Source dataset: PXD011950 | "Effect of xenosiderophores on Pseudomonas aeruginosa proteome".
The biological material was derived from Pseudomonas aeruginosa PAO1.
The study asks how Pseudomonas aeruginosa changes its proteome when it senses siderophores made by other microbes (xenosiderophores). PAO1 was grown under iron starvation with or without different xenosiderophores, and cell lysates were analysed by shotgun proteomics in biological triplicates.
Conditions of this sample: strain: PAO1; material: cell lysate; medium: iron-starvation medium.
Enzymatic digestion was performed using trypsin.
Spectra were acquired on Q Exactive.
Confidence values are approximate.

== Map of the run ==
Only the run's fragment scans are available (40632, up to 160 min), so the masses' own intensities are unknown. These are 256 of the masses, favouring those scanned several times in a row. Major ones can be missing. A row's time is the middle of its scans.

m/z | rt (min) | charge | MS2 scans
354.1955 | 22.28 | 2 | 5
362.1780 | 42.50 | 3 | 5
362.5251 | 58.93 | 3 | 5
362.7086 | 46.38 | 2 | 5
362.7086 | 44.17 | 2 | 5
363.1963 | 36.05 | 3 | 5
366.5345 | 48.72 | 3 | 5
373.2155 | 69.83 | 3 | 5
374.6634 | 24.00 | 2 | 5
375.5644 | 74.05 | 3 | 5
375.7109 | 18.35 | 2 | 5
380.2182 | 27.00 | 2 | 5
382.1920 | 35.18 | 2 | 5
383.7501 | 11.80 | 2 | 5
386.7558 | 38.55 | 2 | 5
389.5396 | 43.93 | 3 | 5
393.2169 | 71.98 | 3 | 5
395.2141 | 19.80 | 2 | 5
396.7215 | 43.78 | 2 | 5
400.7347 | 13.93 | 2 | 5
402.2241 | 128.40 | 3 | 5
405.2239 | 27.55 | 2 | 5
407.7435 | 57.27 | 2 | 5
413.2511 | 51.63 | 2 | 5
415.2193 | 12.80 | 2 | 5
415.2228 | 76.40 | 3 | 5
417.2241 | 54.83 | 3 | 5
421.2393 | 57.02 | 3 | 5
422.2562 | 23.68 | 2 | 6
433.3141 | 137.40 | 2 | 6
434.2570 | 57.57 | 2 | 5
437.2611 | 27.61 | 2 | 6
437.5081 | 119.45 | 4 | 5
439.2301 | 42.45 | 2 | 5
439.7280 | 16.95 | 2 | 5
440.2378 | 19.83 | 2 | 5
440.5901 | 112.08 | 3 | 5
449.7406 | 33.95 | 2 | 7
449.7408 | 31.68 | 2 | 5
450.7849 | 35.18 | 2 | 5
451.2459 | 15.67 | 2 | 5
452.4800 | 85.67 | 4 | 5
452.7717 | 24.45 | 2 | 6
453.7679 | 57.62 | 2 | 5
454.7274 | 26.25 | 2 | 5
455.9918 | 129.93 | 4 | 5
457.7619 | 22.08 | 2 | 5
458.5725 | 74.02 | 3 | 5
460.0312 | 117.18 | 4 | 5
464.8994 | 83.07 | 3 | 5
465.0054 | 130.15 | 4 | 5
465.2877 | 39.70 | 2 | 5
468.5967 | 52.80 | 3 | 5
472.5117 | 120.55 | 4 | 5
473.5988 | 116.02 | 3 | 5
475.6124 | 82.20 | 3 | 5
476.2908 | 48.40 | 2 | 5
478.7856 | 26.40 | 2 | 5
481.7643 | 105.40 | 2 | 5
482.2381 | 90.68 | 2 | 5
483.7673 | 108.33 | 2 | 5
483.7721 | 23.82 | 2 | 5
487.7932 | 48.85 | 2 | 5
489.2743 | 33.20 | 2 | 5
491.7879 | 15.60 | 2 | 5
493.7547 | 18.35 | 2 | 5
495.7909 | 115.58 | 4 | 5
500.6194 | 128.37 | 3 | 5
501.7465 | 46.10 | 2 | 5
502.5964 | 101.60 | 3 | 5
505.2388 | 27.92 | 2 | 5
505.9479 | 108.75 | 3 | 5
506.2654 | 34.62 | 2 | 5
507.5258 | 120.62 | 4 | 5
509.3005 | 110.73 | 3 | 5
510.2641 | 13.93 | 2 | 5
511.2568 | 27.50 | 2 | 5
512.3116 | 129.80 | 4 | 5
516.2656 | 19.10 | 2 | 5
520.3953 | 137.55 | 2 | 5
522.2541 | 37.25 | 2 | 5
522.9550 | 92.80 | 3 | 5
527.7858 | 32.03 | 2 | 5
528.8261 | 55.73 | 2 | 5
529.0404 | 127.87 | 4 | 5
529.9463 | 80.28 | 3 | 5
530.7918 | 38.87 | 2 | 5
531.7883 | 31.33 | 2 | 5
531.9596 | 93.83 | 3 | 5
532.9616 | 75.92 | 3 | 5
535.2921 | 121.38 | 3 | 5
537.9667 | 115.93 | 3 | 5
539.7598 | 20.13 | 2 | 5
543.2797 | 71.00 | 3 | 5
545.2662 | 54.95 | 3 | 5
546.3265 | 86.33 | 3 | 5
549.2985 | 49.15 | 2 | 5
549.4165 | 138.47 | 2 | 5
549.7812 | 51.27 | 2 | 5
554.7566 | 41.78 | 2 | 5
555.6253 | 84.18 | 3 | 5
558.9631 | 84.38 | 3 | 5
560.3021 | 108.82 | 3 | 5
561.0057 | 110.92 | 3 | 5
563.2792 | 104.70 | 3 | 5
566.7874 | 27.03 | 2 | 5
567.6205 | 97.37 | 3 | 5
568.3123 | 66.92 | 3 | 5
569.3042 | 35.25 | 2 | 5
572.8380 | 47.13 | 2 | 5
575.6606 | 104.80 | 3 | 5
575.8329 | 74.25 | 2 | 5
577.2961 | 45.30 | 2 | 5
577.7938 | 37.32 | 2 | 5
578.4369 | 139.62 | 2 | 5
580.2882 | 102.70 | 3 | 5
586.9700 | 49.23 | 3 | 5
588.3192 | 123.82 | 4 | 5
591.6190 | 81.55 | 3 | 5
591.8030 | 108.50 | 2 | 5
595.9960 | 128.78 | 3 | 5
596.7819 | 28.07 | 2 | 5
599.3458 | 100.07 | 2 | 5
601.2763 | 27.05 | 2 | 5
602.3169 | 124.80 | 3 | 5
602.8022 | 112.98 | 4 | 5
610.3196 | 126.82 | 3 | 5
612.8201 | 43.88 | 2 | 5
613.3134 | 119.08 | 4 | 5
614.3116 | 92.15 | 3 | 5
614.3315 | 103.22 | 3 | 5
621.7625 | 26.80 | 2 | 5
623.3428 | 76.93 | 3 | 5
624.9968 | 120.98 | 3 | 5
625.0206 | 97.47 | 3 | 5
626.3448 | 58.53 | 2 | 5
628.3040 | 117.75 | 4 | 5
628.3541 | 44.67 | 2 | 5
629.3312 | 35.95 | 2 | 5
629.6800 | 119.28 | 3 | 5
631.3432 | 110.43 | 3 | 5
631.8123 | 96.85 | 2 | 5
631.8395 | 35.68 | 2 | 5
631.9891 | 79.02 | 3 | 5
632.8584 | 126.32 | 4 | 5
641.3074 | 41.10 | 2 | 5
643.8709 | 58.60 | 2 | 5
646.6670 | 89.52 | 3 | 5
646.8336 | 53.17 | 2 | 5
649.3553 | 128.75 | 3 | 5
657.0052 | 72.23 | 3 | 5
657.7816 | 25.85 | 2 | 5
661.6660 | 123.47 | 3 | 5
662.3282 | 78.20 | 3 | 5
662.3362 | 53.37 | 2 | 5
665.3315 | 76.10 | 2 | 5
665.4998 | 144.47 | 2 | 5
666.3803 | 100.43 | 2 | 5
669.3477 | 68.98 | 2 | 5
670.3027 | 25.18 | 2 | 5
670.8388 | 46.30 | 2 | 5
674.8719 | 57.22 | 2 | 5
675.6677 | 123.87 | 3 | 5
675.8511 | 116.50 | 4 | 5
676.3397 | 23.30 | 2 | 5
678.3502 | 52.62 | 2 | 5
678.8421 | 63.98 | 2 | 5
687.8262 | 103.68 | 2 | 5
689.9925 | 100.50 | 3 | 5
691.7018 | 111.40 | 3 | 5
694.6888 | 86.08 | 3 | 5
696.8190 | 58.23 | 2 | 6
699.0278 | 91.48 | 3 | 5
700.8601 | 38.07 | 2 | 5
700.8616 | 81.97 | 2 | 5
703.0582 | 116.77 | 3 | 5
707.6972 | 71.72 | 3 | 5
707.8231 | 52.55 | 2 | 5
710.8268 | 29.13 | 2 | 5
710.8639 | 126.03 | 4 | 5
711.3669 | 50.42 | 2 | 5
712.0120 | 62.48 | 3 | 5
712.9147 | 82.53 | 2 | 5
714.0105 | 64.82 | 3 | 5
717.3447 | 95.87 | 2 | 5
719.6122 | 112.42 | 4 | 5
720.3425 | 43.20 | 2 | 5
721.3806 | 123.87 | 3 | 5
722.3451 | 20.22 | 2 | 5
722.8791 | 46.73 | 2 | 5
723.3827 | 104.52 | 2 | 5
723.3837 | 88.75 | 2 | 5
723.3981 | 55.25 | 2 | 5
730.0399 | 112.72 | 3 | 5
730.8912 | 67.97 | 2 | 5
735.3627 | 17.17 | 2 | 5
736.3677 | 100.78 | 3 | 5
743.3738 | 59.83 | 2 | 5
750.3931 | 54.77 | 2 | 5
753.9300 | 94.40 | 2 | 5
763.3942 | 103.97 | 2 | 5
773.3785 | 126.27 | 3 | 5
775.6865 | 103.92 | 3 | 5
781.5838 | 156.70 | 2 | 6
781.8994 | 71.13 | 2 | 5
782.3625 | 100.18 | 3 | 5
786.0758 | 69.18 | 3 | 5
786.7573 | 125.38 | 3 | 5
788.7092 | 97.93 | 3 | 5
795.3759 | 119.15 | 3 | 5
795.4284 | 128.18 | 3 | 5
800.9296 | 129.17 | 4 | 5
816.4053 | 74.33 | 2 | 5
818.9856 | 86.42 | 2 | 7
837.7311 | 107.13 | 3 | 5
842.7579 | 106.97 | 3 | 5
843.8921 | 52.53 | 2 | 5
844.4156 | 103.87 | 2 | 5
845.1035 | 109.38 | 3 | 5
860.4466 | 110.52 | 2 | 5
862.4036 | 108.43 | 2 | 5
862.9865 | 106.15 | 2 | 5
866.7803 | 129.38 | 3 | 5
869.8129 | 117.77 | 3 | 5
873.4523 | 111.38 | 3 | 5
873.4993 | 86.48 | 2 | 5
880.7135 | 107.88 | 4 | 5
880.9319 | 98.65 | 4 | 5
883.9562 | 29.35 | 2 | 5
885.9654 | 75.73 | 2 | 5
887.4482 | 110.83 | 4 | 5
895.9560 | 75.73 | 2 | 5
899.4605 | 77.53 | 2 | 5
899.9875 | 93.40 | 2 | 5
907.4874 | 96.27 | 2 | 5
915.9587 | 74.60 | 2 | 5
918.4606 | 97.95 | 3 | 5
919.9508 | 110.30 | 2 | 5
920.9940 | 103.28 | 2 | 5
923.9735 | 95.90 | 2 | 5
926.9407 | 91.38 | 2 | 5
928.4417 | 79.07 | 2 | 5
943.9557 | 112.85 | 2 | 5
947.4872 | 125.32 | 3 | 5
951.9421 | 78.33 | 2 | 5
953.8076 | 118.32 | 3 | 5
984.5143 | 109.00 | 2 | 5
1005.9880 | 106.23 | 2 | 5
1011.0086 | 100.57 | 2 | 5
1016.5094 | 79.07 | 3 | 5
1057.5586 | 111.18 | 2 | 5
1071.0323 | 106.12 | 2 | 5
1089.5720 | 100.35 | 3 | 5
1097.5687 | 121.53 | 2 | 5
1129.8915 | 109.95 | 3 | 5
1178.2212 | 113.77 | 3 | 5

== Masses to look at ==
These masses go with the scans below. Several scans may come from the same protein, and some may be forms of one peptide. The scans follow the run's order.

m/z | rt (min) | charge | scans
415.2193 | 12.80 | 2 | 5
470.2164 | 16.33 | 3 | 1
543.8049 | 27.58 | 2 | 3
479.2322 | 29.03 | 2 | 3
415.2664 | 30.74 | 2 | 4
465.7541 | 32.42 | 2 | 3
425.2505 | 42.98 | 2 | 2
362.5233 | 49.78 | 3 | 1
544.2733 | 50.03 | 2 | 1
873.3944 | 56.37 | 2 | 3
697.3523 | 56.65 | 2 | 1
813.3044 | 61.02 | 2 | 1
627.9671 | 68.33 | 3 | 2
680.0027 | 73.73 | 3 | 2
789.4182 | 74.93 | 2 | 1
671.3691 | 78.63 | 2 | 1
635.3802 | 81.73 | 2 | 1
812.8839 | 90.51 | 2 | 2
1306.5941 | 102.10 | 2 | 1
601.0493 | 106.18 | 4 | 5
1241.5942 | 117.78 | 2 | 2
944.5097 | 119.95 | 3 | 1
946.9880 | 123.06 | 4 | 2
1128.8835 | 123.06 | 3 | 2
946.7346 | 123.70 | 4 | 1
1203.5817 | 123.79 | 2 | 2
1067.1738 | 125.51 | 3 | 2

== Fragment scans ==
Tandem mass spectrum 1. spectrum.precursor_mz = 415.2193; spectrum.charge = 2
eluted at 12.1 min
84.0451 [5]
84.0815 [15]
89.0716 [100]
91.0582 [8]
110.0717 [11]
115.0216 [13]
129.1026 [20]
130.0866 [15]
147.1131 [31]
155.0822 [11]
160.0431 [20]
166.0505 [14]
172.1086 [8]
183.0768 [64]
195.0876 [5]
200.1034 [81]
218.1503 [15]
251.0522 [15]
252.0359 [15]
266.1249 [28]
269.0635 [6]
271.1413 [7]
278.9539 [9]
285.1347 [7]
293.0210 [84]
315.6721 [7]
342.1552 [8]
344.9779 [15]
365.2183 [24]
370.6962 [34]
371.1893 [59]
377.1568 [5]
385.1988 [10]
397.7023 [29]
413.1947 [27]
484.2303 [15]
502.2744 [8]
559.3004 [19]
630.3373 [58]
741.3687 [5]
Peak labels: y1 at 147.1131, y2 at 218.1503, y3 at 365.2183, y4 at 502.2744, y5 at 559.3004, y6 at 630.3373, y6++ at 315.6721, b2 at 200.1034, b3 at 271.1413, y1-H2O at 129.1026, y1-NH3 at 130.0866, y7-NH3 at 741.3687, y7-NH3++ at 371.1893, b2-NH3 at 183.0768, a2 at 172.1086, internal-GH at 195.0876, internal-AGH at 266.1249, internal-HF at 285.1347, internal-GHF at 342.1552, internal-AGHF at 413.1947, imm Q-NH3 at 84.0451, imm K-NH3 at 84.0815, imm H at 110.0717
Best candidate: AQAGHFAK, probability 99%
Source protein: Large ribosomal subunit protein uL3 (rplC, Q9HWD5)

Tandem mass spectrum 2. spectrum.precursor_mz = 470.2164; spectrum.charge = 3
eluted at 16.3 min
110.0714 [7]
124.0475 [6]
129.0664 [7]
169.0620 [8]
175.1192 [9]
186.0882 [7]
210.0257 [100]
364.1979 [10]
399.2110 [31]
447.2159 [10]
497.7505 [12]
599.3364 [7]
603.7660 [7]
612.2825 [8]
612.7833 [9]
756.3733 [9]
Peak labels: y1 at 175.1192, y3 at 399.2110, y7 at 756.3733, y8++ at 447.2159, y9++ at 497.7505, y11++ at 612.2825, b2 at 186.0882, y11-NH3++ at 603.7660, b2-NH3 at 169.0620, imm H at 110.0714, y11++ M+1 at 612.7833
Best candidate: GQDNTHGNSVSHR, probability 99%
Source protein: Large ribosomal subunit protein uL3 (rplC, Q9HWD5)

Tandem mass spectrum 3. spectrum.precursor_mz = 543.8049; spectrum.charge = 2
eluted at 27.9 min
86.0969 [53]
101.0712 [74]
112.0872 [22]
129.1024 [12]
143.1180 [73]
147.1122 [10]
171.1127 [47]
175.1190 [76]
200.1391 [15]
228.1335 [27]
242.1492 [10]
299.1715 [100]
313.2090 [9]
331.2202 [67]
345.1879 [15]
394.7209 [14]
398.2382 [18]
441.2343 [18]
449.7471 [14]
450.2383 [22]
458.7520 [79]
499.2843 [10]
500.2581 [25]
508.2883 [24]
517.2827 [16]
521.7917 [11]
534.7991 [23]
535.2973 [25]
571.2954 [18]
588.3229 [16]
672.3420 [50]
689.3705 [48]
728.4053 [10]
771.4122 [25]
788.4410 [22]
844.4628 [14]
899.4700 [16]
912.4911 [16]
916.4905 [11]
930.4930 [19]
Peak labels: y1 at 175.1190, y2 at 331.2202, y4 at 517.2827, y5 at 588.3229, y6 at 689.3705, y6++ at 345.1879, y7 at 788.4410, y7++ at 394.7209, y8 at 916.4905, y8++ at 458.7520, y9++ at 508.2883, b2 at 171.1127, b3 at 299.1715, b4 at 398.2382, b5 at 499.2843, b9 at 912.4911, y2-H2O at 313.2090, y4-NH3 at 500.2581, y5-NH3 at 571.2954, y6-NH3 at 672.3420, y7-NH3 at 771.4122, y8-NH3 at 899.4700, y8-H2O++ at 449.7471, y8-NH3++ at 450.2383, a2 at 143.1180, p-H2O++ at 534.7991, p-NH3++ at 535.2973, internal-VQ-CO at 200.1391, internal-VQ at 228.1335, imm Q at 101.0712, imm R-NH3 at 112.0872
Best candidate: AVQVTAGERR, probability 99%
Source protein: Large ribosomal subunit protein uL3 (rplC, Q9HWD5)

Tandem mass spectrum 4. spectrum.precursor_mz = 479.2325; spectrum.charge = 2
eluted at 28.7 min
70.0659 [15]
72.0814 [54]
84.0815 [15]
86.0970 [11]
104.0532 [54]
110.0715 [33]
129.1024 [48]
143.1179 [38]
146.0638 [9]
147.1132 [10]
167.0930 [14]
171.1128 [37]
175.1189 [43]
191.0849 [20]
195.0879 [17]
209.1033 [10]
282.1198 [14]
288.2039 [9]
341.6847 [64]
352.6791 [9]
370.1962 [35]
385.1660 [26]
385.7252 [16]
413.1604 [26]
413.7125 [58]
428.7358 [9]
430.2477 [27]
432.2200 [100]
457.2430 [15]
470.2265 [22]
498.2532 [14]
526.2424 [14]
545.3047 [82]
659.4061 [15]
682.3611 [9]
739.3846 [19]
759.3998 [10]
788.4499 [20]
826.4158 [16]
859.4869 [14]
Peak labels: y1 at 175.1189, y4 at 432.2200, y5 at 545.3047, y6 at 682.3611, y6++ at 341.6847, y7 at 739.3846, y7++ at 370.1962, y8 at 826.4158, y8++ at 413.7125, b4 at 413.1604, b5 at 526.2424, a2 at 191.0849, a4 at 385.1660, p-H2O++ at 470.2265, internal-LG-CO at 143.1179, internal-GH-CO at 167.0930, internal-LG at 171.1128, internal-GH at 195.0879, internal-SGH at 282.1198, imm L/I at 86.0970, imm M at 104.0532, imm H at 110.0715
Best candidate: MSGHLGAER, probability 99%
Source protein: Large ribosomal subunit protein uL3 (rplC, Q9HWD5)

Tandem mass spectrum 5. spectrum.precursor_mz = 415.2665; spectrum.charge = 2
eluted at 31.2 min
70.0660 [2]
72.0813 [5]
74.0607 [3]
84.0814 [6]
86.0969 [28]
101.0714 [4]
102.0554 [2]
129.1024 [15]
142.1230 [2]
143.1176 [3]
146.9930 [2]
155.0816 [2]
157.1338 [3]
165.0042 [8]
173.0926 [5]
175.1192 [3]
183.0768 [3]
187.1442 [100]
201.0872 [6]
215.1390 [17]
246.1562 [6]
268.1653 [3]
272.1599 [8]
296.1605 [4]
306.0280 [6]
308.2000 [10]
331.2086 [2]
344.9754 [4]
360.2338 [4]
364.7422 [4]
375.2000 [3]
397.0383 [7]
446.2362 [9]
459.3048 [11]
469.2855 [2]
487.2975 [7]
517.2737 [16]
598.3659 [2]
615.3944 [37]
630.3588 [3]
Peak labels: y3 at 360.2338, y4 at 459.3048, y6 at 615.3944, y6++ at 308.2000, y7++ at 364.7422, b2 at 215.1390, b3 at 272.1599, y1-H2O at 129.1024, y6-NH3 at 598.3659, a1 at 74.0607, a2 at 187.1442, imm V at 72.0813, imm K-NH3 at 84.0814, imm L/I at 86.0969
Best candidate: TIGVVGRK, probability 99%
Source protein: Large ribosomal subunit protein uL3 (rplC, Q9HWD5)

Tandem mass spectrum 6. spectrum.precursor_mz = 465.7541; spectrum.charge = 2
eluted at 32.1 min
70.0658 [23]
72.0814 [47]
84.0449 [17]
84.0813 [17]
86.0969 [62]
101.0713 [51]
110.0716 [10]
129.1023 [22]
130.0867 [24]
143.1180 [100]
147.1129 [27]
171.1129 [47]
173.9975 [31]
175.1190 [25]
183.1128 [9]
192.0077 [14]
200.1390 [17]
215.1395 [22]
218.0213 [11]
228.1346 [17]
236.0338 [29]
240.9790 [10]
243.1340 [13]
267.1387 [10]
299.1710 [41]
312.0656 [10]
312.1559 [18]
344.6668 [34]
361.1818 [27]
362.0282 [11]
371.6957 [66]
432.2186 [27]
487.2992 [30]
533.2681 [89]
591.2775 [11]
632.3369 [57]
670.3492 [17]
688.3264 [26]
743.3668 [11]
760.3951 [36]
Against scan 3, the neutral mass is about 156.10 Da lighter. Recurring here: that scan's b2, b3 and y1. Moved by the same mass, divided by the ion's charge: that scan's y4 to 361.1818 (y3 here), y5 to 432.2186 (y4 here), y6 to 533.2681 (y5 here), y6++ to 267.1387 (y5++ here), y7 to 632.3369 (y6 here).
Peak labels: y1 at 175.1190, y3 at 361.1818, y4 at 432.2186, y5 at 533.2681, y5++ at 267.1387, y6 at 632.3369, y7 at 760.3951, b2 at 171.1129, b3 at 299.1710, y7-NH3 at 743.3668, y7-H2O++ at 371.6957, a2 at 143.1180, internal-VQ-CO at 200.1390, internal-VQ at 228.1346, imm V at 72.0814, imm E-H2O at 84.0449, imm Q at 101.0713
Best candidate: AVQVTAGER, probability 99%
Source protein: Large ribosomal subunit protein uL3 (rplC, Q9HWD5)

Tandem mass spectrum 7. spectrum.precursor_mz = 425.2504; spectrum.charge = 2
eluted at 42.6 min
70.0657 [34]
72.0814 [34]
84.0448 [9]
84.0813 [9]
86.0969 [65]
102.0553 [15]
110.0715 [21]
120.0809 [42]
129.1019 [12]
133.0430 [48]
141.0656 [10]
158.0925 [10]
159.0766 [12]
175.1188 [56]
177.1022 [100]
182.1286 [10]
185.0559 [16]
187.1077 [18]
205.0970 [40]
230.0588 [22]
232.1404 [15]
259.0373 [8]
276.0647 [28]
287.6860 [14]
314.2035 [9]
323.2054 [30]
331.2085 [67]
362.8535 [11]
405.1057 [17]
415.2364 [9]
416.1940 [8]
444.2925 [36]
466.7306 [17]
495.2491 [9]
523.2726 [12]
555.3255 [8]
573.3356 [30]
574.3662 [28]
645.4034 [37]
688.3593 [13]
Peak labels: y1 at 175.1188, y5 at 574.3662, y5++ at 287.6860, y6 at 645.4034, y6++ at 323.2054, b2 at 205.0970, y1-NH3 at 158.0925, y6-H2O++ at 314.2035, b5-H2O at 416.1940, a2 at 177.1022, internal-GT-H2O at 141.0656, internal-GT at 159.0766, imm K-NH3 at 84.0813, imm L/I at 86.0969, imm F at 120.0809
Best candidate: GFAGTIKR, probability 90%
Source protein: Large ribosomal subunit protein uL3 (rplC, Q9HWD5)
Looks chimeric with: C[Carbamidomethyl]DELGVR, charge 2, m/z 424.70; its peaks: b2 at 276.0647, y3 at 331.2085, b3 at 405.1057, y4 at 444.2925, y5 at 573.3356, y6 at 688.3593

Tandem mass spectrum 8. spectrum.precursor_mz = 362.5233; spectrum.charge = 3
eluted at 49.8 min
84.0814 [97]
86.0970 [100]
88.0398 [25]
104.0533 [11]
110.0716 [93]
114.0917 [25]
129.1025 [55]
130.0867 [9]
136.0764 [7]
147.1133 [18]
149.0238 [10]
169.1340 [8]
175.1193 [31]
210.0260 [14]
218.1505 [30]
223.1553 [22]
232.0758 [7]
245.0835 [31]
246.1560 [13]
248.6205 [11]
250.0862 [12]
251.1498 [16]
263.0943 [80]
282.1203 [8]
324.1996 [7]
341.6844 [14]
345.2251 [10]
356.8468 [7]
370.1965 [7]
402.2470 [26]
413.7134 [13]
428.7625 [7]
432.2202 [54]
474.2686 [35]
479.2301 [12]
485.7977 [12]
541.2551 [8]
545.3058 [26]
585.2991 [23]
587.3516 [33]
Compared with scan 4, the neutral mass is about 128.10 Da heavier. Shared peaks include that scan's y1, y4, y5, y6++, y7++ and y8++. Moved by the same mass: that scan's b4 to 541.2551 (b5 here).
Peak labels: y1 at 175.1193, y4 at 432.2202, y5 at 545.3058, y6++ at 341.6844, y7++ at 370.1965, y8++ at 413.7134, y9++ at 479.2301, b5 at 541.2551, p-NH3+++ at 356.8468, internal-SGH at 282.1203, imm K-NH3 at 84.0814, imm L/I at 86.0970, imm M at 104.0533, imm H at 110.0716
Best candidate: KMSGHLGAER, probability 99%
Source protein: Large ribosomal subunit protein uL3 (rplC, Q9HWD5)

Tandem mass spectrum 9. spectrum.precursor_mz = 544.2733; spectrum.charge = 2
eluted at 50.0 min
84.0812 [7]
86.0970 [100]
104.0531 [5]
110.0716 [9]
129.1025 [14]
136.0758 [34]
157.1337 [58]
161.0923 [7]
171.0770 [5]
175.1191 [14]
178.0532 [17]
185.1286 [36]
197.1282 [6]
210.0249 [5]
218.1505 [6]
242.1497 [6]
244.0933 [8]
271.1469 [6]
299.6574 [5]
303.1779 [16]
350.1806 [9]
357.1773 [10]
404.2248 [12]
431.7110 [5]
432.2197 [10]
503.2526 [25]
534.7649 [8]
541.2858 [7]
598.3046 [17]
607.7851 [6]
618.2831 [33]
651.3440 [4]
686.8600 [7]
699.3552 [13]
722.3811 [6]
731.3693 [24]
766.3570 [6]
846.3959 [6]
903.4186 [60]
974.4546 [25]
Peak labels: y1 at 175.1191, y2 at 303.1779, y3 at 432.2197, y4 at 503.2526, y5 at 618.2831, y6 at 731.3693, y7 at 846.3959, y8 at 903.4186, y9 at 974.4546, b2 at 185.1286, b3 at 242.1497, b4 at 357.1773, a2 at 157.1337, internal-AGD at 244.0933, imm L/I at 86.0970
Best candidate: LAGDLDAEQR, probability 99%
Source protein: Peroxiredoxin (PA1203, Q9I4D5)

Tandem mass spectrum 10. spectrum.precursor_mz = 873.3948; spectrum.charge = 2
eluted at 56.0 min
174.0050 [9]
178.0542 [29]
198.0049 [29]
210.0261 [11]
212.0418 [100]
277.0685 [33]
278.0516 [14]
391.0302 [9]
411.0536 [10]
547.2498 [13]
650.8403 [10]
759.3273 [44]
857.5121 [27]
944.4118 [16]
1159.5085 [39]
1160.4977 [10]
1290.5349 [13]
Peak labels: y5 at 547.2498, y7 at 759.3273, y9 at 944.4118, y11 at 1159.5085, y12 at 1290.5349
Best candidate: LAAEAMSQGQPDEGGER, probability 90%
Source protein: Probable short-chain dehydrogenase (PA2554, Q9I0T0)

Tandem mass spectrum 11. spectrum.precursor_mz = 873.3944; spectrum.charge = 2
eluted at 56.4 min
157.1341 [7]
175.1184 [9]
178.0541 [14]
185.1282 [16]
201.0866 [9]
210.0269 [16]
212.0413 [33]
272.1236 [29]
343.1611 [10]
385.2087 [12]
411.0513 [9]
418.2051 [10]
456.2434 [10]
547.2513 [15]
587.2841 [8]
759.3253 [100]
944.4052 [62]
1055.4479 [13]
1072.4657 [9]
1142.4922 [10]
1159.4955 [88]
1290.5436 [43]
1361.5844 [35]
Same precursor as scan 10 and at about the same time. The peaks in common include scan 10's y5, y7, y9, y11 and y12.
Peak labels: y1 at 175.1184, y4 at 418.2051, y5 at 547.2513, y7 at 759.3253, y9 at 944.4052, y10 at 1072.4657, y11 at 1159.4955, y12 at 1290.5436, y13 at 1361.5844, b2 at 185.1282, b4 at 385.2087, b5 at 456.2434, b6 at 587.2841, y10-NH3 at 1055.4479, a2 at 157.1341, internal-AE at 201.0866, internal-AAE at 272.1236, internal-AAEA at 343.1611
Best candidate: LAAEAMSQGQPDEGGER, probability 99%
Source protein: Probable short-chain dehydrogenase (PA2554, Q9I0T0)

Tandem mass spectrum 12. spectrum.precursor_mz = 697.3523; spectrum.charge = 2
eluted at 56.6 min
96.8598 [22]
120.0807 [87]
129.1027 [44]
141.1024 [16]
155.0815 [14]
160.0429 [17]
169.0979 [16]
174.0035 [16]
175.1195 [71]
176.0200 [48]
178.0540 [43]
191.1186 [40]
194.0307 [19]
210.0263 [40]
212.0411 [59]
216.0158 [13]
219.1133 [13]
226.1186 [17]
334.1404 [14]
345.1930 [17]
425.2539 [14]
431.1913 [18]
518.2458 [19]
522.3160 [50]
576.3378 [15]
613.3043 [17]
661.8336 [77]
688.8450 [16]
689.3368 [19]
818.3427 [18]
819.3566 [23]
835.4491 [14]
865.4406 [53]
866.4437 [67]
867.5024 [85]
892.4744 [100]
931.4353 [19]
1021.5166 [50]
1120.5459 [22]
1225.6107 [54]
Peak labels: none
Best candidate: unidentified

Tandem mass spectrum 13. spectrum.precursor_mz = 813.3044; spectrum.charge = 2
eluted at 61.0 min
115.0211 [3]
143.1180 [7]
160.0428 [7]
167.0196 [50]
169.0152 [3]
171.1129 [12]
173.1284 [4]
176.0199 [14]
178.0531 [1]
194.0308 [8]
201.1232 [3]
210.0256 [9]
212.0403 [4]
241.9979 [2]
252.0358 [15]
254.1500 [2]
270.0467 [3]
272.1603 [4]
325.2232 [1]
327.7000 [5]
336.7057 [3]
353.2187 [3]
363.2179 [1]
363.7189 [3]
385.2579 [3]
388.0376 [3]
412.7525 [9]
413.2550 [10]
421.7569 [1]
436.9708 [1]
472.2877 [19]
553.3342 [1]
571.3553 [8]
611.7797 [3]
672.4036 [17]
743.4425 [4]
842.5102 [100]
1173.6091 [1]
Peak labels: none
Best candidate: unidentified

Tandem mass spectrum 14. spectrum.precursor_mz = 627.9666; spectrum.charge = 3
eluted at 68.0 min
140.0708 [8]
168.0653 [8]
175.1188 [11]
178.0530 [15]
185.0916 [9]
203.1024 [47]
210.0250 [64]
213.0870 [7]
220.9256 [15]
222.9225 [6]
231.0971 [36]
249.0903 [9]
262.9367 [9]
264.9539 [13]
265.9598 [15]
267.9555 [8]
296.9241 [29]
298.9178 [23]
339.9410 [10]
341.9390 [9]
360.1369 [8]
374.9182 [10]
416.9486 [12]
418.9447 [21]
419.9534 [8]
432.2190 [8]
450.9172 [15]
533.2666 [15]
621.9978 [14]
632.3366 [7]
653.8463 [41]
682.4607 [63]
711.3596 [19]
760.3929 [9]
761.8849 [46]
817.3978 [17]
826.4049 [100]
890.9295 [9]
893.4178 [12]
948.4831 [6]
Against scan 6, the neutral mass is about 951.38 Da heavier. Recurring here: that scan's y1, y4, y5, y6 and y7.
Peak labels: y1 at 175.1188, y4 at 432.2190, y5 at 533.2666, y6 at 632.3366, y7 at 760.3929, y12++ at 653.8463, y13++ at 711.3596, y14++ at 761.8849, y15++ at 826.4049, y16++ at 890.9295, b2 at 231.0971, b3 at 360.1369, y15-H2O++ at 817.3978, b2-H2O at 213.0870, a2 at 203.1024
Best candidate: TEETDGYRAVQVTAGER, probability 90%
Source protein: Large ribosomal subunit protein uL3 (rplC, Q9HWD5)

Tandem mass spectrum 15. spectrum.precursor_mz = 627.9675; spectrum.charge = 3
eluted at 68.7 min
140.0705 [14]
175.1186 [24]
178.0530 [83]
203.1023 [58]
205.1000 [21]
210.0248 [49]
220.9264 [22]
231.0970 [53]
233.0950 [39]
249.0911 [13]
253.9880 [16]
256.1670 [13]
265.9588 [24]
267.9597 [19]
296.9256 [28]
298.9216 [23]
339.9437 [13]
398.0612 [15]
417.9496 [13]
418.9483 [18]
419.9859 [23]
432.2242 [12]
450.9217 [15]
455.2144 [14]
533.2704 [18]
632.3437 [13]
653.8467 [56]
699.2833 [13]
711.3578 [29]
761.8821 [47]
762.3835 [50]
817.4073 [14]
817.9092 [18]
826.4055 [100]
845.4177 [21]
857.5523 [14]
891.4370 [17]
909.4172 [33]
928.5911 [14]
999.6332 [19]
Same precursor as scan 14. The peaks in common include that scan's y1, y4, y5, y6, y12++, y13++, y14++ and y15++.
Peak labels: y1 at 175.1186, y4 at 432.2242, y5 at 533.2704, y6 at 632.3437, y12++ at 653.8467, y13++ at 711.3578, y14++ at 761.8821, y15++ at 826.4055, b2 at 231.0970, y15-H2O++ at 817.4073, a2 at 203.1023, y14++ M+1 at 762.3835, y15-H2O++ M+1 at 817.9092
Best candidate: TEETDGYRAVQVTAGER, probability 99%
Source protein: Large ribosomal subunit protein uL3 (rplC, Q9HWD5)

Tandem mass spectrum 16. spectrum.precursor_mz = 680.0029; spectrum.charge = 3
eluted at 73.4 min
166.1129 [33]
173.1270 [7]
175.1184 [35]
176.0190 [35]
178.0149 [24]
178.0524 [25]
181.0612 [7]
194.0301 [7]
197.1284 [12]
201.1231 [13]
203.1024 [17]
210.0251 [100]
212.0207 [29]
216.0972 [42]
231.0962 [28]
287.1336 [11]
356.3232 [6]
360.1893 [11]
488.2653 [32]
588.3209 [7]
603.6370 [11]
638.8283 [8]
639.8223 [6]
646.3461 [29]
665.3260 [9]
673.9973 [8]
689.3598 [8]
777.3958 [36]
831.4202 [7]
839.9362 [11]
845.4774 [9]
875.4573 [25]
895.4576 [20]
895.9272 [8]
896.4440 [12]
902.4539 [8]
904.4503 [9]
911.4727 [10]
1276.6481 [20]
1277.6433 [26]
Compared with scan 15, this peptide measures about 156.11 Da heavier. The peaks in common include that scan's b2 and y1. Moved by the same mass, divided by the ion's charge: that scan's y4 to 588.3209 (y5 here), y14++ to 839.9362 (y15++ here), y15++ to 904.4503 (y16++ here).
Peak labels: y1 at 175.1184, y2++ at 166.1129, y5 at 588.3209, y6 at 689.3598, y15++ at 839.9362, y16++ at 904.4503, b2 at 231.0962, y15-NH3++ at 831.4202, a2 at 203.1024, p-H2O+++ at 673.9973
Best candidate: TEETDGYRAVQVTAGERR, probability 90%
Source protein: Large ribosomal subunit protein uL3 (rplC, Q9HWD5)

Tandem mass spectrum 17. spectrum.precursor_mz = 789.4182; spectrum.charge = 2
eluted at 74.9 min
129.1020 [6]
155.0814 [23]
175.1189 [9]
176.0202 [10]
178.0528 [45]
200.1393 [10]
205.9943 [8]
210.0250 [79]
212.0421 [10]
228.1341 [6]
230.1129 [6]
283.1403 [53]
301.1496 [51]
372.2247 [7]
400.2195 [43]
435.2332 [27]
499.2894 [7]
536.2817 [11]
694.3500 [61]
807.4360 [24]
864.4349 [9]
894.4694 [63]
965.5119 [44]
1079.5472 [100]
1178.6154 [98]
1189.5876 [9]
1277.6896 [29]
Peak labels: y1 at 175.1189, y3 at 435.2332, y4 at 536.2817, y6 at 694.3500, y7 at 807.4360, y8 at 894.4694, y9 at 965.5119, y10 at 1079.5472, y11 at 1178.6154, y12 at 1277.6896, b3 at 301.1496, b4 at 400.2195, b5 at 499.2894, b2-H2O at 155.0814, b3-H2O at 283.1403, a4 at 372.2247, internal-QV-CO at 200.1393, internal-QV at 228.1341, internal-TQ at 230.1129
Best candidate: ATQVVNASLGTTPYR, probability 99%
Source protein: Peroxiredoxin (PA1203, Q9I4D5)

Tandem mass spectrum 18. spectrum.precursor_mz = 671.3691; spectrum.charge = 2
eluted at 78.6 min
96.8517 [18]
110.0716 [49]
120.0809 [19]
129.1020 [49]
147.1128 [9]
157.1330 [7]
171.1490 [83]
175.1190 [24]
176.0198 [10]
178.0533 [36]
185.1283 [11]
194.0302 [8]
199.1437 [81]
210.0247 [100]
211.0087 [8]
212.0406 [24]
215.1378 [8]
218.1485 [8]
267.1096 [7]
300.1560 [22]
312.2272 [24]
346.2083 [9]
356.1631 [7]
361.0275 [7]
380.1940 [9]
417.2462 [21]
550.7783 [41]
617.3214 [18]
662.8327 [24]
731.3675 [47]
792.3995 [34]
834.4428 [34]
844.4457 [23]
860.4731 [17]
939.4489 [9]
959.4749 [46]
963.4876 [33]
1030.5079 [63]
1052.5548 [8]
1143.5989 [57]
Peak labels: y1 at 147.1128, y2 at 218.1485, y4 at 346.2083, y5 at 417.2462, y7 at 617.3214, y8 at 731.3675, y9 at 844.4457, y10 at 959.4749, y11 at 1030.5079, y12 at 1143.5989, b2 at 199.1437, b3 at 312.2272, y1-H2O at 129.1020, y7-H2O++ at 300.1560, a2 at 171.1490, internal-LA-CO at 157.1330, internal-LA at 185.1283
Best candidate: VVLADINAEAGAAK, probability 90%
Source protein: Probable short-chain dehydrogenase (PA2554, Q9I0T0)

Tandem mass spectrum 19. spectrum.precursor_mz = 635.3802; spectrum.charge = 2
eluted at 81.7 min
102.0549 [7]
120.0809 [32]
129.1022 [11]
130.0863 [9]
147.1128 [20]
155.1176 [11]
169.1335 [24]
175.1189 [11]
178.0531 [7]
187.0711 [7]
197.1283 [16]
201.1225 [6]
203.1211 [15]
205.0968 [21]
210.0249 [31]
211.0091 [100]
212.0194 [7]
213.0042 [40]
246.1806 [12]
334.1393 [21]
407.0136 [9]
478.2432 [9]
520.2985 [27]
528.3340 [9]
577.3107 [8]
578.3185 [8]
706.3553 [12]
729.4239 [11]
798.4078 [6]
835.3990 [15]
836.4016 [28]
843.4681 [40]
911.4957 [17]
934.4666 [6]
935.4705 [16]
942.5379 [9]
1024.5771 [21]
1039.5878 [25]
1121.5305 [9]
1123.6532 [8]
Peak labels: y1 at 147.1128, y2 at 246.1806, y9++ at 528.3340, b7 at 798.4078, b8 at 911.4957, b9 at 1024.5771, b10 at 1123.6532, y1-H2O at 129.1022, y1-NH3 at 130.0863, imm E at 102.0549
Best candidate: VDAERNLLLVK, probability 90%
Source protein: Large ribosomal subunit protein uL3 (rplC, Q9HWD5)
Looks chimeric with: FGEVEEVAMTR, charge 2, m/z 634.30; its peaks: y1 at 175.1189, b2 at 205.0968, b3 at 334.1393, y4 at 478.2432, y5 at 577.3107, y6 at 706.3553, y7 at 835.3990, y8 at 934.4666

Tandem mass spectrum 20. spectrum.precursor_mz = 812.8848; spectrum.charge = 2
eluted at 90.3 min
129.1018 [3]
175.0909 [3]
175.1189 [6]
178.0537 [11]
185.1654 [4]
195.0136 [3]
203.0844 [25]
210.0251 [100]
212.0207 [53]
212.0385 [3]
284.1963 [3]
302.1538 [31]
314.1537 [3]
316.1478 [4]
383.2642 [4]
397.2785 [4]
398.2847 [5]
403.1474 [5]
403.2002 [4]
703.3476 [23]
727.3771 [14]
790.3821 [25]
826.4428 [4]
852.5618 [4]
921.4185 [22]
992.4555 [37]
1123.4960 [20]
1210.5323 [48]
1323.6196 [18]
Peak labels: y1 at 175.1189, y6 at 703.3476, y7 at 790.3821, y8 at 921.4185, y9 at 992.4555, y10 at 1123.4960, y11 at 1210.5323, y12 at 1323.6196, b2 at 203.0844, b3 at 302.1538, a2 at 175.0909, internal-AVL at 284.1963, internal-LSMA at 403.2002
Best candidate: MAVLSMAMSGQNTQR, probability 99%
Source protein: Aspartate carbamoyltransferase catalytic subunit (pyrB, Q59653)

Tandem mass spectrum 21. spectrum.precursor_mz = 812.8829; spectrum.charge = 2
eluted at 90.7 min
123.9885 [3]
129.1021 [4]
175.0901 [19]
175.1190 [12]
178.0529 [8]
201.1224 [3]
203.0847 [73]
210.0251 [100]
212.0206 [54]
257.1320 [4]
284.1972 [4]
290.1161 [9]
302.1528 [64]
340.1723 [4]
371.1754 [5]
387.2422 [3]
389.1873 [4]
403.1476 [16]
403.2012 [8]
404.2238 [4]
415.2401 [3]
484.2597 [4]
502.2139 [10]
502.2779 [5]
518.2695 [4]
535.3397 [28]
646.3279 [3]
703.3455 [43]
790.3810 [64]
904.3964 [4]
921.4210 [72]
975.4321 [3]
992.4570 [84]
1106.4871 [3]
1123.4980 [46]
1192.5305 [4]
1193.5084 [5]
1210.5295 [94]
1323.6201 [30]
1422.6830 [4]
The same precursor as scan 20 and at about the same time. Shared peaks include that scan's y1, y6, y7, y8, y9, y10, y11 and y12.
Peak labels: y1 at 175.1190, y3 at 404.2238, y4 at 518.2695, y5 at 646.3279, y6 at 703.3455, y7 at 790.3810, y8 at 921.4210, y9 at 992.4570, y10 at 1123.4980, y11 at 1210.5295, y12 at 1323.6201, y13 at 1422.6830, b2 at 203.0847, b3 at 302.1528, b4 at 415.2401, y9-NH3 at 975.4321, y11-H2O at 1192.5305, y11-NH3 at 1193.5084, b5-H2O at 484.2597, a2 at 175.0901, a4 at 387.2422, internal-LS at 201.1224, internal-AVL at 284.1972, internal-SMA at 290.1161, internal-LSMA at 403.2012
Best candidate: MAVLSMAMSGQNTQR, probability 99%
Source protein: Aspartate carbamoyltransferase catalytic subunit (pyrB, Q59653)

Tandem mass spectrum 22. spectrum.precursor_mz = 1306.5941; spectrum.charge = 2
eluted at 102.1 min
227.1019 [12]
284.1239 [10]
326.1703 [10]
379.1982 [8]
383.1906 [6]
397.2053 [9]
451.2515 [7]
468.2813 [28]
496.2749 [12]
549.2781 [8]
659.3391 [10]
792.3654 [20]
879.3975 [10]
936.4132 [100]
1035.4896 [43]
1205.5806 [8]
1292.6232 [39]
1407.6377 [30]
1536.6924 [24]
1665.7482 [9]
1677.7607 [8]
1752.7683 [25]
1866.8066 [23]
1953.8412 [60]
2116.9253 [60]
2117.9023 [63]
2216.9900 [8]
Peak labels: y4 at 549.2781, y7 at 792.3654, y8 at 879.3975, y9 at 936.4132, y10 at 1035.4896, y12 at 1205.5806, y13 at 1292.6232, y14 at 1407.6377, y15 at 1536.6924, y16 at 1665.7482, y17 at 1752.7683, y18 at 1866.8066, y19 at 1953.8412, y20 at 2116.9253, b4 at 397.2053, b5 at 496.2749, b6 at 659.3391, b4-H2O at 379.1982, a5 at 468.2813, internal-PE at 227.1019, internal-GPE at 284.1239, internal-PEV at 326.1703, internal-GPEV at 383.1906
Best candidate: LGPEVYSNSEEDSGLVGSGGESTWR, probability 99%
Source protein: Inhibitor of cysteine peptidase (icp, Q9I5G0)

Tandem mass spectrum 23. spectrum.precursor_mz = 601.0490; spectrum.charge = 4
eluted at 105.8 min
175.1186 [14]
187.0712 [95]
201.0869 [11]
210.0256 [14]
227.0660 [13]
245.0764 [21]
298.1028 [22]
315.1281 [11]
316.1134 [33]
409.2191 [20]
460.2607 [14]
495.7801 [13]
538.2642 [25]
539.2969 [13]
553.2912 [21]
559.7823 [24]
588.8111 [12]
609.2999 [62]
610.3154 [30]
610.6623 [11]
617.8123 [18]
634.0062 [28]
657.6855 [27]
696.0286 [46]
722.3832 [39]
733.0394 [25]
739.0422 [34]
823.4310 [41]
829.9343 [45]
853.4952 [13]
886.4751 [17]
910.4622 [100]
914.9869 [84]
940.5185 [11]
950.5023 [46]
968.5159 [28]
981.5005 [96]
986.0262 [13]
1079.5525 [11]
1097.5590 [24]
Peak labels: none
Best candidate: unassigned

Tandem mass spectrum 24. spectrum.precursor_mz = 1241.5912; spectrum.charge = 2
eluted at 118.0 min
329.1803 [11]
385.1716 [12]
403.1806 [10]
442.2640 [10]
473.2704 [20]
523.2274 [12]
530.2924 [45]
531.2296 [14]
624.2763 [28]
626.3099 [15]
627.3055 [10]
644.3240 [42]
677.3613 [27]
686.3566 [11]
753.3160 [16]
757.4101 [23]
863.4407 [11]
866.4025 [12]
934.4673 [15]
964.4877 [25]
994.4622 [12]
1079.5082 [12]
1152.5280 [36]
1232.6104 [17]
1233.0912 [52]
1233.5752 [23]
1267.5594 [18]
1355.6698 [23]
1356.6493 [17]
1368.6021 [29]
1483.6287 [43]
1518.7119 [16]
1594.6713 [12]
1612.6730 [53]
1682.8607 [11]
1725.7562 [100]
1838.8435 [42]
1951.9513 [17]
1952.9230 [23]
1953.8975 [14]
Peak labels: y4 at 523.2274, y5 at 624.2763, y6 at 753.3160, y7 at 866.4025, y8 at 994.4622, y10 at 1152.5280, y11 at 1267.5594, y12 at 1368.6021, y13 at 1483.6287, y14 at 1612.6730, y15 at 1725.7562, y16 at 1838.8435, b4 at 403.1806, b6 at 644.3240, b7 at 757.4101, y14-H2O at 1594.6713, b4-H2O at 385.1716, b6-H2O at 626.3099, internal-SLQ at 329.1803, internal-SLQL at 442.2640
Best candidate: SDSLQLILEDTDGTQLETSC[Carbamidomethyl]TR, probability 99%
Source protein: Topoisomerase II (PA0900, G3XCX8)
Looks chimeric with: ELEQDGQAQKIYDTWFGPQTK, charge 2, m/z 1241.60; its peaks: y4 at 473.2704, y5 at 530.2924, y6 at 677.3613, y7 at 863.4407, y8 at 964.4877, y9 at 1079.5082, y11 at 1355.6698, b13 at 1518.7119, y14 at 1682.8607

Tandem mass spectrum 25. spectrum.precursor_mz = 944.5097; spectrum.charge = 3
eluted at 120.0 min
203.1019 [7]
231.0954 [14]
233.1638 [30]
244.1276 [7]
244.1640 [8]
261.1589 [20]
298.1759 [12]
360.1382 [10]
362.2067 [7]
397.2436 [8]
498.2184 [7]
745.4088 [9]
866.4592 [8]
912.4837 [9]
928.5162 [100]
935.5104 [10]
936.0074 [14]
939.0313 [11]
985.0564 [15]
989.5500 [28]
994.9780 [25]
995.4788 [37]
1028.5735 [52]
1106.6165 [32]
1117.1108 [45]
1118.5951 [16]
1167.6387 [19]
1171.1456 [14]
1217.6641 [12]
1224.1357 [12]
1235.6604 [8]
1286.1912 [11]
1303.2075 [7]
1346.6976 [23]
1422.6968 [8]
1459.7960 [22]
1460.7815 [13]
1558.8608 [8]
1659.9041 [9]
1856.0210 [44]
Peak labels: y8 at 989.5500, y9 at 1118.5951, y10 at 1217.6641, y11 at 1346.6976, y12 at 1459.7960, y13 at 1558.8608, y14 at 1659.9041, y16 at 1856.0210, y16++ at 928.5162, y17++ at 985.0564, y18++ at 1028.5735, y20++ at 1106.6165, y21++ at 1171.1456, y22++ at 1235.6604, y23++ at 1286.1912, b2 at 261.1589, b3 at 362.2067, a2 at 233.1638, internal-TE-CO at 203.1019, internal-TE at 231.0954, internal-GVS at 244.1276, internal-SIP at 298.1759, internal-TEE at 360.1382, internal-VSIP at 397.2436
Best candidate: IFTEEGVSIPVTVIEVEPNRVTQFK, probability 99%
Source protein: Large ribosomal subunit protein uL3 (rplC, Q9HWD5)

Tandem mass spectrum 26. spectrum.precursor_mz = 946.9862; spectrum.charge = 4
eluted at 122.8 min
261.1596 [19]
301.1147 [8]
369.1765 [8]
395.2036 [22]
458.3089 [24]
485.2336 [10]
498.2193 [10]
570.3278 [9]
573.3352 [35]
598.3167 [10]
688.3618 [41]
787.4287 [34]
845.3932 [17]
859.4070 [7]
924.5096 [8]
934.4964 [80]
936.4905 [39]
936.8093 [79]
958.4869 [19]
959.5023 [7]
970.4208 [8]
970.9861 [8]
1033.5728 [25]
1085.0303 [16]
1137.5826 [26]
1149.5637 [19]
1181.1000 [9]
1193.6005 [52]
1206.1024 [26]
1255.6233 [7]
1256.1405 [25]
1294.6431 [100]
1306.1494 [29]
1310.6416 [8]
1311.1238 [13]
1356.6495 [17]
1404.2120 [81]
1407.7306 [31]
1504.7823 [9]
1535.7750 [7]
Peak labels: y3 at 395.2036, y8 at 970.4208, y16++ at 970.9861, y18++ at 1085.0303, y19++ at 1149.5637, y20++ at 1206.1024, y21++ at 1255.6233, y22++ at 1306.1494, y24++ at 1404.2120, y24+++ at 936.4905, b2 at 261.1596, b8-H2O at 845.3932, b9-H2O at 958.4869
Best candidate: IFTEEGVSIPVTVIEVEPNRVTQFKTEETDGYR isolated at M+2, probability 90%
Source protein: Large ribosomal subunit protein uL3 (rplC, Q9HWD5)

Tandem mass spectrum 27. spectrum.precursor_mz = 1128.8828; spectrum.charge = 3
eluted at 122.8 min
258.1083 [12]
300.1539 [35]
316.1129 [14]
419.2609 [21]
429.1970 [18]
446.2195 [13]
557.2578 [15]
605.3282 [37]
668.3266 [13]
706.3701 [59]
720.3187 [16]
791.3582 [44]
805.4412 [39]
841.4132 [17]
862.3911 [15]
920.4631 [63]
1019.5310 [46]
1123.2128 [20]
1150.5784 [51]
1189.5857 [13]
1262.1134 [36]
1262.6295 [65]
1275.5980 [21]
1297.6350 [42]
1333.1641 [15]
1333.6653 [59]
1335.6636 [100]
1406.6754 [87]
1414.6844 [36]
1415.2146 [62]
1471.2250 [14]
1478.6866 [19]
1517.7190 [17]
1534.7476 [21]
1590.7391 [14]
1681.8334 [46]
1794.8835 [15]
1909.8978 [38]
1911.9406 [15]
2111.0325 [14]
Peak labels: y4 at 419.2609, y6 at 605.3282, y7 at 706.3701, y8 at 805.4412, y9 at 920.4631, y10 at 1019.5310, y11 at 1150.5784, y13 at 1335.6636, y13++ at 668.3266, y14 at 1406.6754, y15 at 1534.7476, y16 at 1681.8334, y16++ at 841.4132, y17 at 1794.8835, y18 at 1909.8978, y24++ at 1262.1134, y25++ at 1297.6350, y26++ at 1333.1641, y27++ at 1414.6844, b3 at 300.1539, b4 at 429.1970, b5 at 557.2578, b6 at 720.3187, b7 at 791.3582, b8 at 862.3911, b12 at 1275.5980, b15 at 1590.7391, y15-NH3 at 1517.7190, p-NH3+++ at 1123.2128, internal-EQ at 258.1083, internal-GEE at 316.1129
Best candidate: LGEEQYAAGDQITVDLFQAGQMVDVTGESKGK, probability 99%
Source protein: Large ribosomal subunit protein uL3 (rplC, Q9HWD5)

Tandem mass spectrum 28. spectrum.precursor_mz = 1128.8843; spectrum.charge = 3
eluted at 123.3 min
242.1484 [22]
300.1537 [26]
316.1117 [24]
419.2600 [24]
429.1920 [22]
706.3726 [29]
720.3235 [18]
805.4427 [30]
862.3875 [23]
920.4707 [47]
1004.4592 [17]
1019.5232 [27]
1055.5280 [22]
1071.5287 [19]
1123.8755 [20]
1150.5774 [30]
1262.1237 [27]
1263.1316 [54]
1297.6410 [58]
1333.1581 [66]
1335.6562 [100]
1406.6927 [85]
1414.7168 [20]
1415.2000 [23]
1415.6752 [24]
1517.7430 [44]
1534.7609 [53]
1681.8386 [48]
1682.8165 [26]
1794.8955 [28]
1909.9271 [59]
The same precursor as scan 27 and at about the same time. The peaks in common include that scan's y14, y15, y16, y17, y18, y24++, y25++ and y26++.
Peak labels: y4 at 419.2600, y7 at 706.3726, y8 at 805.4427, y9 at 920.4707, y10 at 1019.5232, y11 at 1150.5774, y13 at 1335.6562, y14 at 1406.6927, y15 at 1534.7609, y16 at 1681.8386, y17 at 1794.8955, y18 at 1909.9271, y20++ at 1055.5280, y24++ at 1262.1237, y25++ at 1297.6410, y26++ at 1333.1581, b3 at 300.1537, b4 at 429.1920, b6 at 720.3235, b8 at 862.3875, y15-NH3 at 1517.7430, internal-QI at 242.1484, internal-GEE at 316.1117
Best candidate: LGEEQYAAGDQITVDLFQAGQMVDVTGESKGK, probability 99%
Source protein: Large ribosomal subunit protein uL3 (rplC, Q9HWD5)

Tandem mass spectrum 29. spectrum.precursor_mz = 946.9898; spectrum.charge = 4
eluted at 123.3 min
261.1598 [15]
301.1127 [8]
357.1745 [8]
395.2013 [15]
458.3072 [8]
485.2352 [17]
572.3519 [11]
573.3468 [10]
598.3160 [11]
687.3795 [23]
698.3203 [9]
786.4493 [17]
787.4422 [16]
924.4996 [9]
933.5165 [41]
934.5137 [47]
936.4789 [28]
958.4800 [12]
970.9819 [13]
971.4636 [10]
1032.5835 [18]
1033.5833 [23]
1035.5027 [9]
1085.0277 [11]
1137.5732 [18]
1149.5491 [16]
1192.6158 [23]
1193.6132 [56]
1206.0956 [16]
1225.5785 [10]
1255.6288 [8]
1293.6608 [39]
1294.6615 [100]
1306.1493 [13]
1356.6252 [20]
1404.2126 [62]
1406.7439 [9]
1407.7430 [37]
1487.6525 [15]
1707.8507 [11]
Peak labels: y3 at 395.2013, y16++ at 970.9819, y17++ at 1035.5027, y18++ at 1085.0277, y19++ at 1149.5491, y20++ at 1206.0956, y21++ at 1255.6288, y22++ at 1306.1493, y24++ at 1404.2126, y24+++ at 936.4789, b2 at 261.1598, y11-NH3 at 1356.6252, b9-H2O at 958.4800
Best candidate: IFTEEGVSIPVTVIEVEPNRVTQFKTEETDGYR isolated at M+2, probability 90%
Source protein: Large ribosomal subunit protein uL3 (rplC, Q9HWD5)

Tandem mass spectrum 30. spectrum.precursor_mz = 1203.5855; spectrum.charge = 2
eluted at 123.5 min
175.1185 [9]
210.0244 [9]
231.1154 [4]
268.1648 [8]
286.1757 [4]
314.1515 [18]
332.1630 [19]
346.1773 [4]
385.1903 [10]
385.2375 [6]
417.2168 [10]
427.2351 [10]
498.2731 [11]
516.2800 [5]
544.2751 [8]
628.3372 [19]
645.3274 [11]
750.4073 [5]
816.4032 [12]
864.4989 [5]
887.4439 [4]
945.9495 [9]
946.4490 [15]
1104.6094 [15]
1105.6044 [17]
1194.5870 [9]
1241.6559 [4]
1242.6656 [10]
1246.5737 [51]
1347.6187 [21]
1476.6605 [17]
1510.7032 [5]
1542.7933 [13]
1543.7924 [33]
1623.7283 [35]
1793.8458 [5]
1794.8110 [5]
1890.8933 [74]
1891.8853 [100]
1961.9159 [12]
Peak labels: y1 at 175.1185, y5 at 628.3372, y7 at 816.4032, y8 at 887.4439, y11 at 1246.5737, y12 at 1347.6187, y13 at 1476.6605, y14 at 1623.7283, y16 at 1793.8458, y17 at 1890.8933, y17++ at 945.9495, y18 at 1961.9159, b2 at 231.1154, b3 at 332.1630, b5 at 516.2800, b3-H2O at 314.1515, b4-H2O at 427.2351, b5-H2O at 498.2731, p-H2O++ at 1194.5870, internal-PGI at 268.1648, internal-TIA at 286.1757, internal-MTI at 346.1773, internal-MTIA at 417.2168, internal-PGIFE at 544.2751, internal-PGIFET at 645.3274, y17++ M+1 at 946.4490, y17 M+1 at 1891.8853
Best candidate: VMTIAPGIFETPMMAGMPQEVR, probability 99%
Source protein: Probable short-chain dehydrogenase (PA2554, Q9I0T0)

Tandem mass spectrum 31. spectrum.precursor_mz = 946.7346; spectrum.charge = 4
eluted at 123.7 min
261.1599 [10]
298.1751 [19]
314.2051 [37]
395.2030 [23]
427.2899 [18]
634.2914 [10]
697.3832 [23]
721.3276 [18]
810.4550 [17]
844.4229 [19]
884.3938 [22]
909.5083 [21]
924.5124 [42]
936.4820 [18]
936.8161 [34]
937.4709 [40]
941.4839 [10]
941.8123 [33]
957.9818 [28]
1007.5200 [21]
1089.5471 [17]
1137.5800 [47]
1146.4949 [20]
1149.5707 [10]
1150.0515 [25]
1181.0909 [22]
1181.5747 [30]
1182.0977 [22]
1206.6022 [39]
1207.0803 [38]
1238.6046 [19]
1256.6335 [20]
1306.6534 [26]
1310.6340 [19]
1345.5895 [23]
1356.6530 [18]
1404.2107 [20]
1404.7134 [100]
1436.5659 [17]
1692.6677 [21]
Peak labels: y3 at 395.2030, y19++ at 1150.0515, y20++ at 1206.6022, y22++ at 1306.6534, y24++ at 1404.7134, y24+++ at 936.8161, b2 at 261.1599, b31+++ at 1149.5707, internal-SIP at 298.1751
Best candidate: IFTEEGVSIPVTVIEVEPN[Deamidated]RVTQFKTEETDGYR, probability 40% or IFTEEGVSIPVTVIEVEPNRVTQ[Deamidated]FKTEETDGYR, probability 5% or other, probability 55%
Too few site-determining ions to place the modification firmly.
Source protein: Large ribosomal subunit protein uL3 (rplC, Q9HWD5), if the peptide is right

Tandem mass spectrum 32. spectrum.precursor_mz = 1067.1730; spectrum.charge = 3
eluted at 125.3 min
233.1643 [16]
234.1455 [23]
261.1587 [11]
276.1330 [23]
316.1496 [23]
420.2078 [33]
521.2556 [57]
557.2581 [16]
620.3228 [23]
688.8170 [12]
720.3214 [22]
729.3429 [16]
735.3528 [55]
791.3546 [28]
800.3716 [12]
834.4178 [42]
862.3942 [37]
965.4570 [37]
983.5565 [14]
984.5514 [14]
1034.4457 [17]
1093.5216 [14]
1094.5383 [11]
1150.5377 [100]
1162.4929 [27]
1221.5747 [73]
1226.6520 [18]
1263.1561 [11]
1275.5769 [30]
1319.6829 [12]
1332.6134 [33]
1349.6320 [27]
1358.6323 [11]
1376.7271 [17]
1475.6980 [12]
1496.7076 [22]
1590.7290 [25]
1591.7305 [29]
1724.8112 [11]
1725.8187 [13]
Against scan 27, the neutral mass is about 185.13 Da lighter. The peaks in common include that scan's b5, b6, b7, b8, b12 and b15. Shifted by that mass: that scan's y6 to 420.2078 (y4 here), y8 to 620.3228 (y6 here), y10 to 834.4178 (y8 here), y11 to 965.4570 (y9 here), y13 to 1150.5377 (y11 here).
Peak labels: y2 at 234.1455, y4 at 420.2078, y5 at 521.2556, y6 at 620.3228, y7 at 735.3528, y8 at 834.4178, y9 at 965.4570, y10 at 1093.5216, y11 at 1150.5377, y12 at 1221.5747, y13 at 1349.6320, y14 at 1496.7076, y16 at 1724.8112, b5 at 557.2581, b6 at 720.3214, b7 at 791.3546, b8 at 862.3942, b10 at 1034.4457, b11 at 1162.4929, b12 at 1275.5769, b14 at 1475.6980, b15 at 1590.7290, y13-NH3 at 1332.6134, b13-H2O at 1358.6323, internal-LF-CO at 233.1643, internal-LF at 261.1587, internal-FQ at 276.1330, internal-TVD at 316.1496, b15 M+1 at 1591.7305, y16 M+1 at 1725.8187
Best candidate: LGEEQYAAGDQITVDLFQAGQMVDVTGESK, probability 99%
Source protein: Large ribosomal subunit protein uL3 (rplC, Q9HWD5)

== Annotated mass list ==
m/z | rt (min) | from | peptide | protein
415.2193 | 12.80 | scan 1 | AQAGHFAK | rplC
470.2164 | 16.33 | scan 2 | GQDNTHGNSVSHR | rplC
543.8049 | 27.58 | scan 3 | AVQVTAGERR | rplC
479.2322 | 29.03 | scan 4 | MSGHLGAER | rplC
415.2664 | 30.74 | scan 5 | TIGVVGRK | rplC
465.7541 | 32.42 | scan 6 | AVQVTAGER | rplC
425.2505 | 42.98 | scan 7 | GFAGTIKR | rplC
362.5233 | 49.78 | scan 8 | KMSGHLGAER | rplC
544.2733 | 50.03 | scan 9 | LAGDLDAEQR | Peroxiredoxin (Q9I4D5)
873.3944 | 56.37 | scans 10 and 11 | LAAEAMSQGQPDEGGER | Probable short-chain dehydrogenase (Q9I0T0)
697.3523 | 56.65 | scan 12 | no label | -
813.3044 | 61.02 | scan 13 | no label | -
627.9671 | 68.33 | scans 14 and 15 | TEETDGYRAVQVTAGER | rplC
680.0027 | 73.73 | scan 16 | TEETDGYRAVQVTAGERR | rplC
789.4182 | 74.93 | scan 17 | ATQVVNASLGTTPYR | Peroxiredoxin (Q9I4D5)
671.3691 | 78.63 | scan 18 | VVLADINAEAGAAK | Probable short-chain dehydrogenase (Q9I0T0)
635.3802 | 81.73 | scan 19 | VDAERNLLLVK | rplC
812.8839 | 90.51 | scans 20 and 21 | MAVLSMAMSGQNTQR | pyrB
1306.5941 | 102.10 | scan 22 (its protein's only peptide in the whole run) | LGPEVYSNSEEDSGLVGSGGESTWR | icp (rests on one peptide)
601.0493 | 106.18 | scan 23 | no label | -
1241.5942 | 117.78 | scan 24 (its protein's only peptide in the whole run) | SDSLQLILEDTDGTQLETSC[Carbamidomethyl]TR | Topoisomerase II (G3XCX8) (rests on one peptide)
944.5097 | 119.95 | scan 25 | IFTEEGVSIPVTVIEVEPNRVTQFK | rplC
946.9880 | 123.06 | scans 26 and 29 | IFTEEGVSIPVTVIEVEPNRVTQFKTEETDGYR isolated at M+2 | rplC
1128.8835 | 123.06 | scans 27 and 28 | LGEEQYAAGDQITVDLFQAGQMVDVTGESKGK | rplC
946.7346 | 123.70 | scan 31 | IFTEEGVSIPVTVIEVEPN[Deamidated]RVTQFKTEETDGYR (only a guess) | rplC, if the peptide is right
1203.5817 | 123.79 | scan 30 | VMTIAPGIFETPMMAGMPQEVR | Probable short-chain dehydrogenase (Q9I0T0)
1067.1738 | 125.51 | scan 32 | LGEEQYAAGDQITVDLFQAGQMVDVTGESK | rplC

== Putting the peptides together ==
- Scans 1, 2, 3, 4, 5, 6, 7, 8, 14, 15, 16, 19, 25, 26, 27, 28, 29 and 32: 15 peptides of Large ribosomal subunit protein uL3 (rplC, Q9HWD5). These scans cover residues 2-9, 15-57, 64-71, 85-124, 129-141, 160-169 and 180-190 of its 211 residues. Scan 31 may belong here too.
- Scans 9 and 17: 2 peptides of Peroxiredoxin (PA1203, Q9I4D5). These scans cover residues 2-16 and 98-107 of its 135 residues.
- Scans 10, 11, 18 and 30: 3 peptides of Probable short-chain dehydrogenase (PA2554, Q9I0T0). These scans cover residues 32-45, 124-140 and 186-207 of its 255 residues.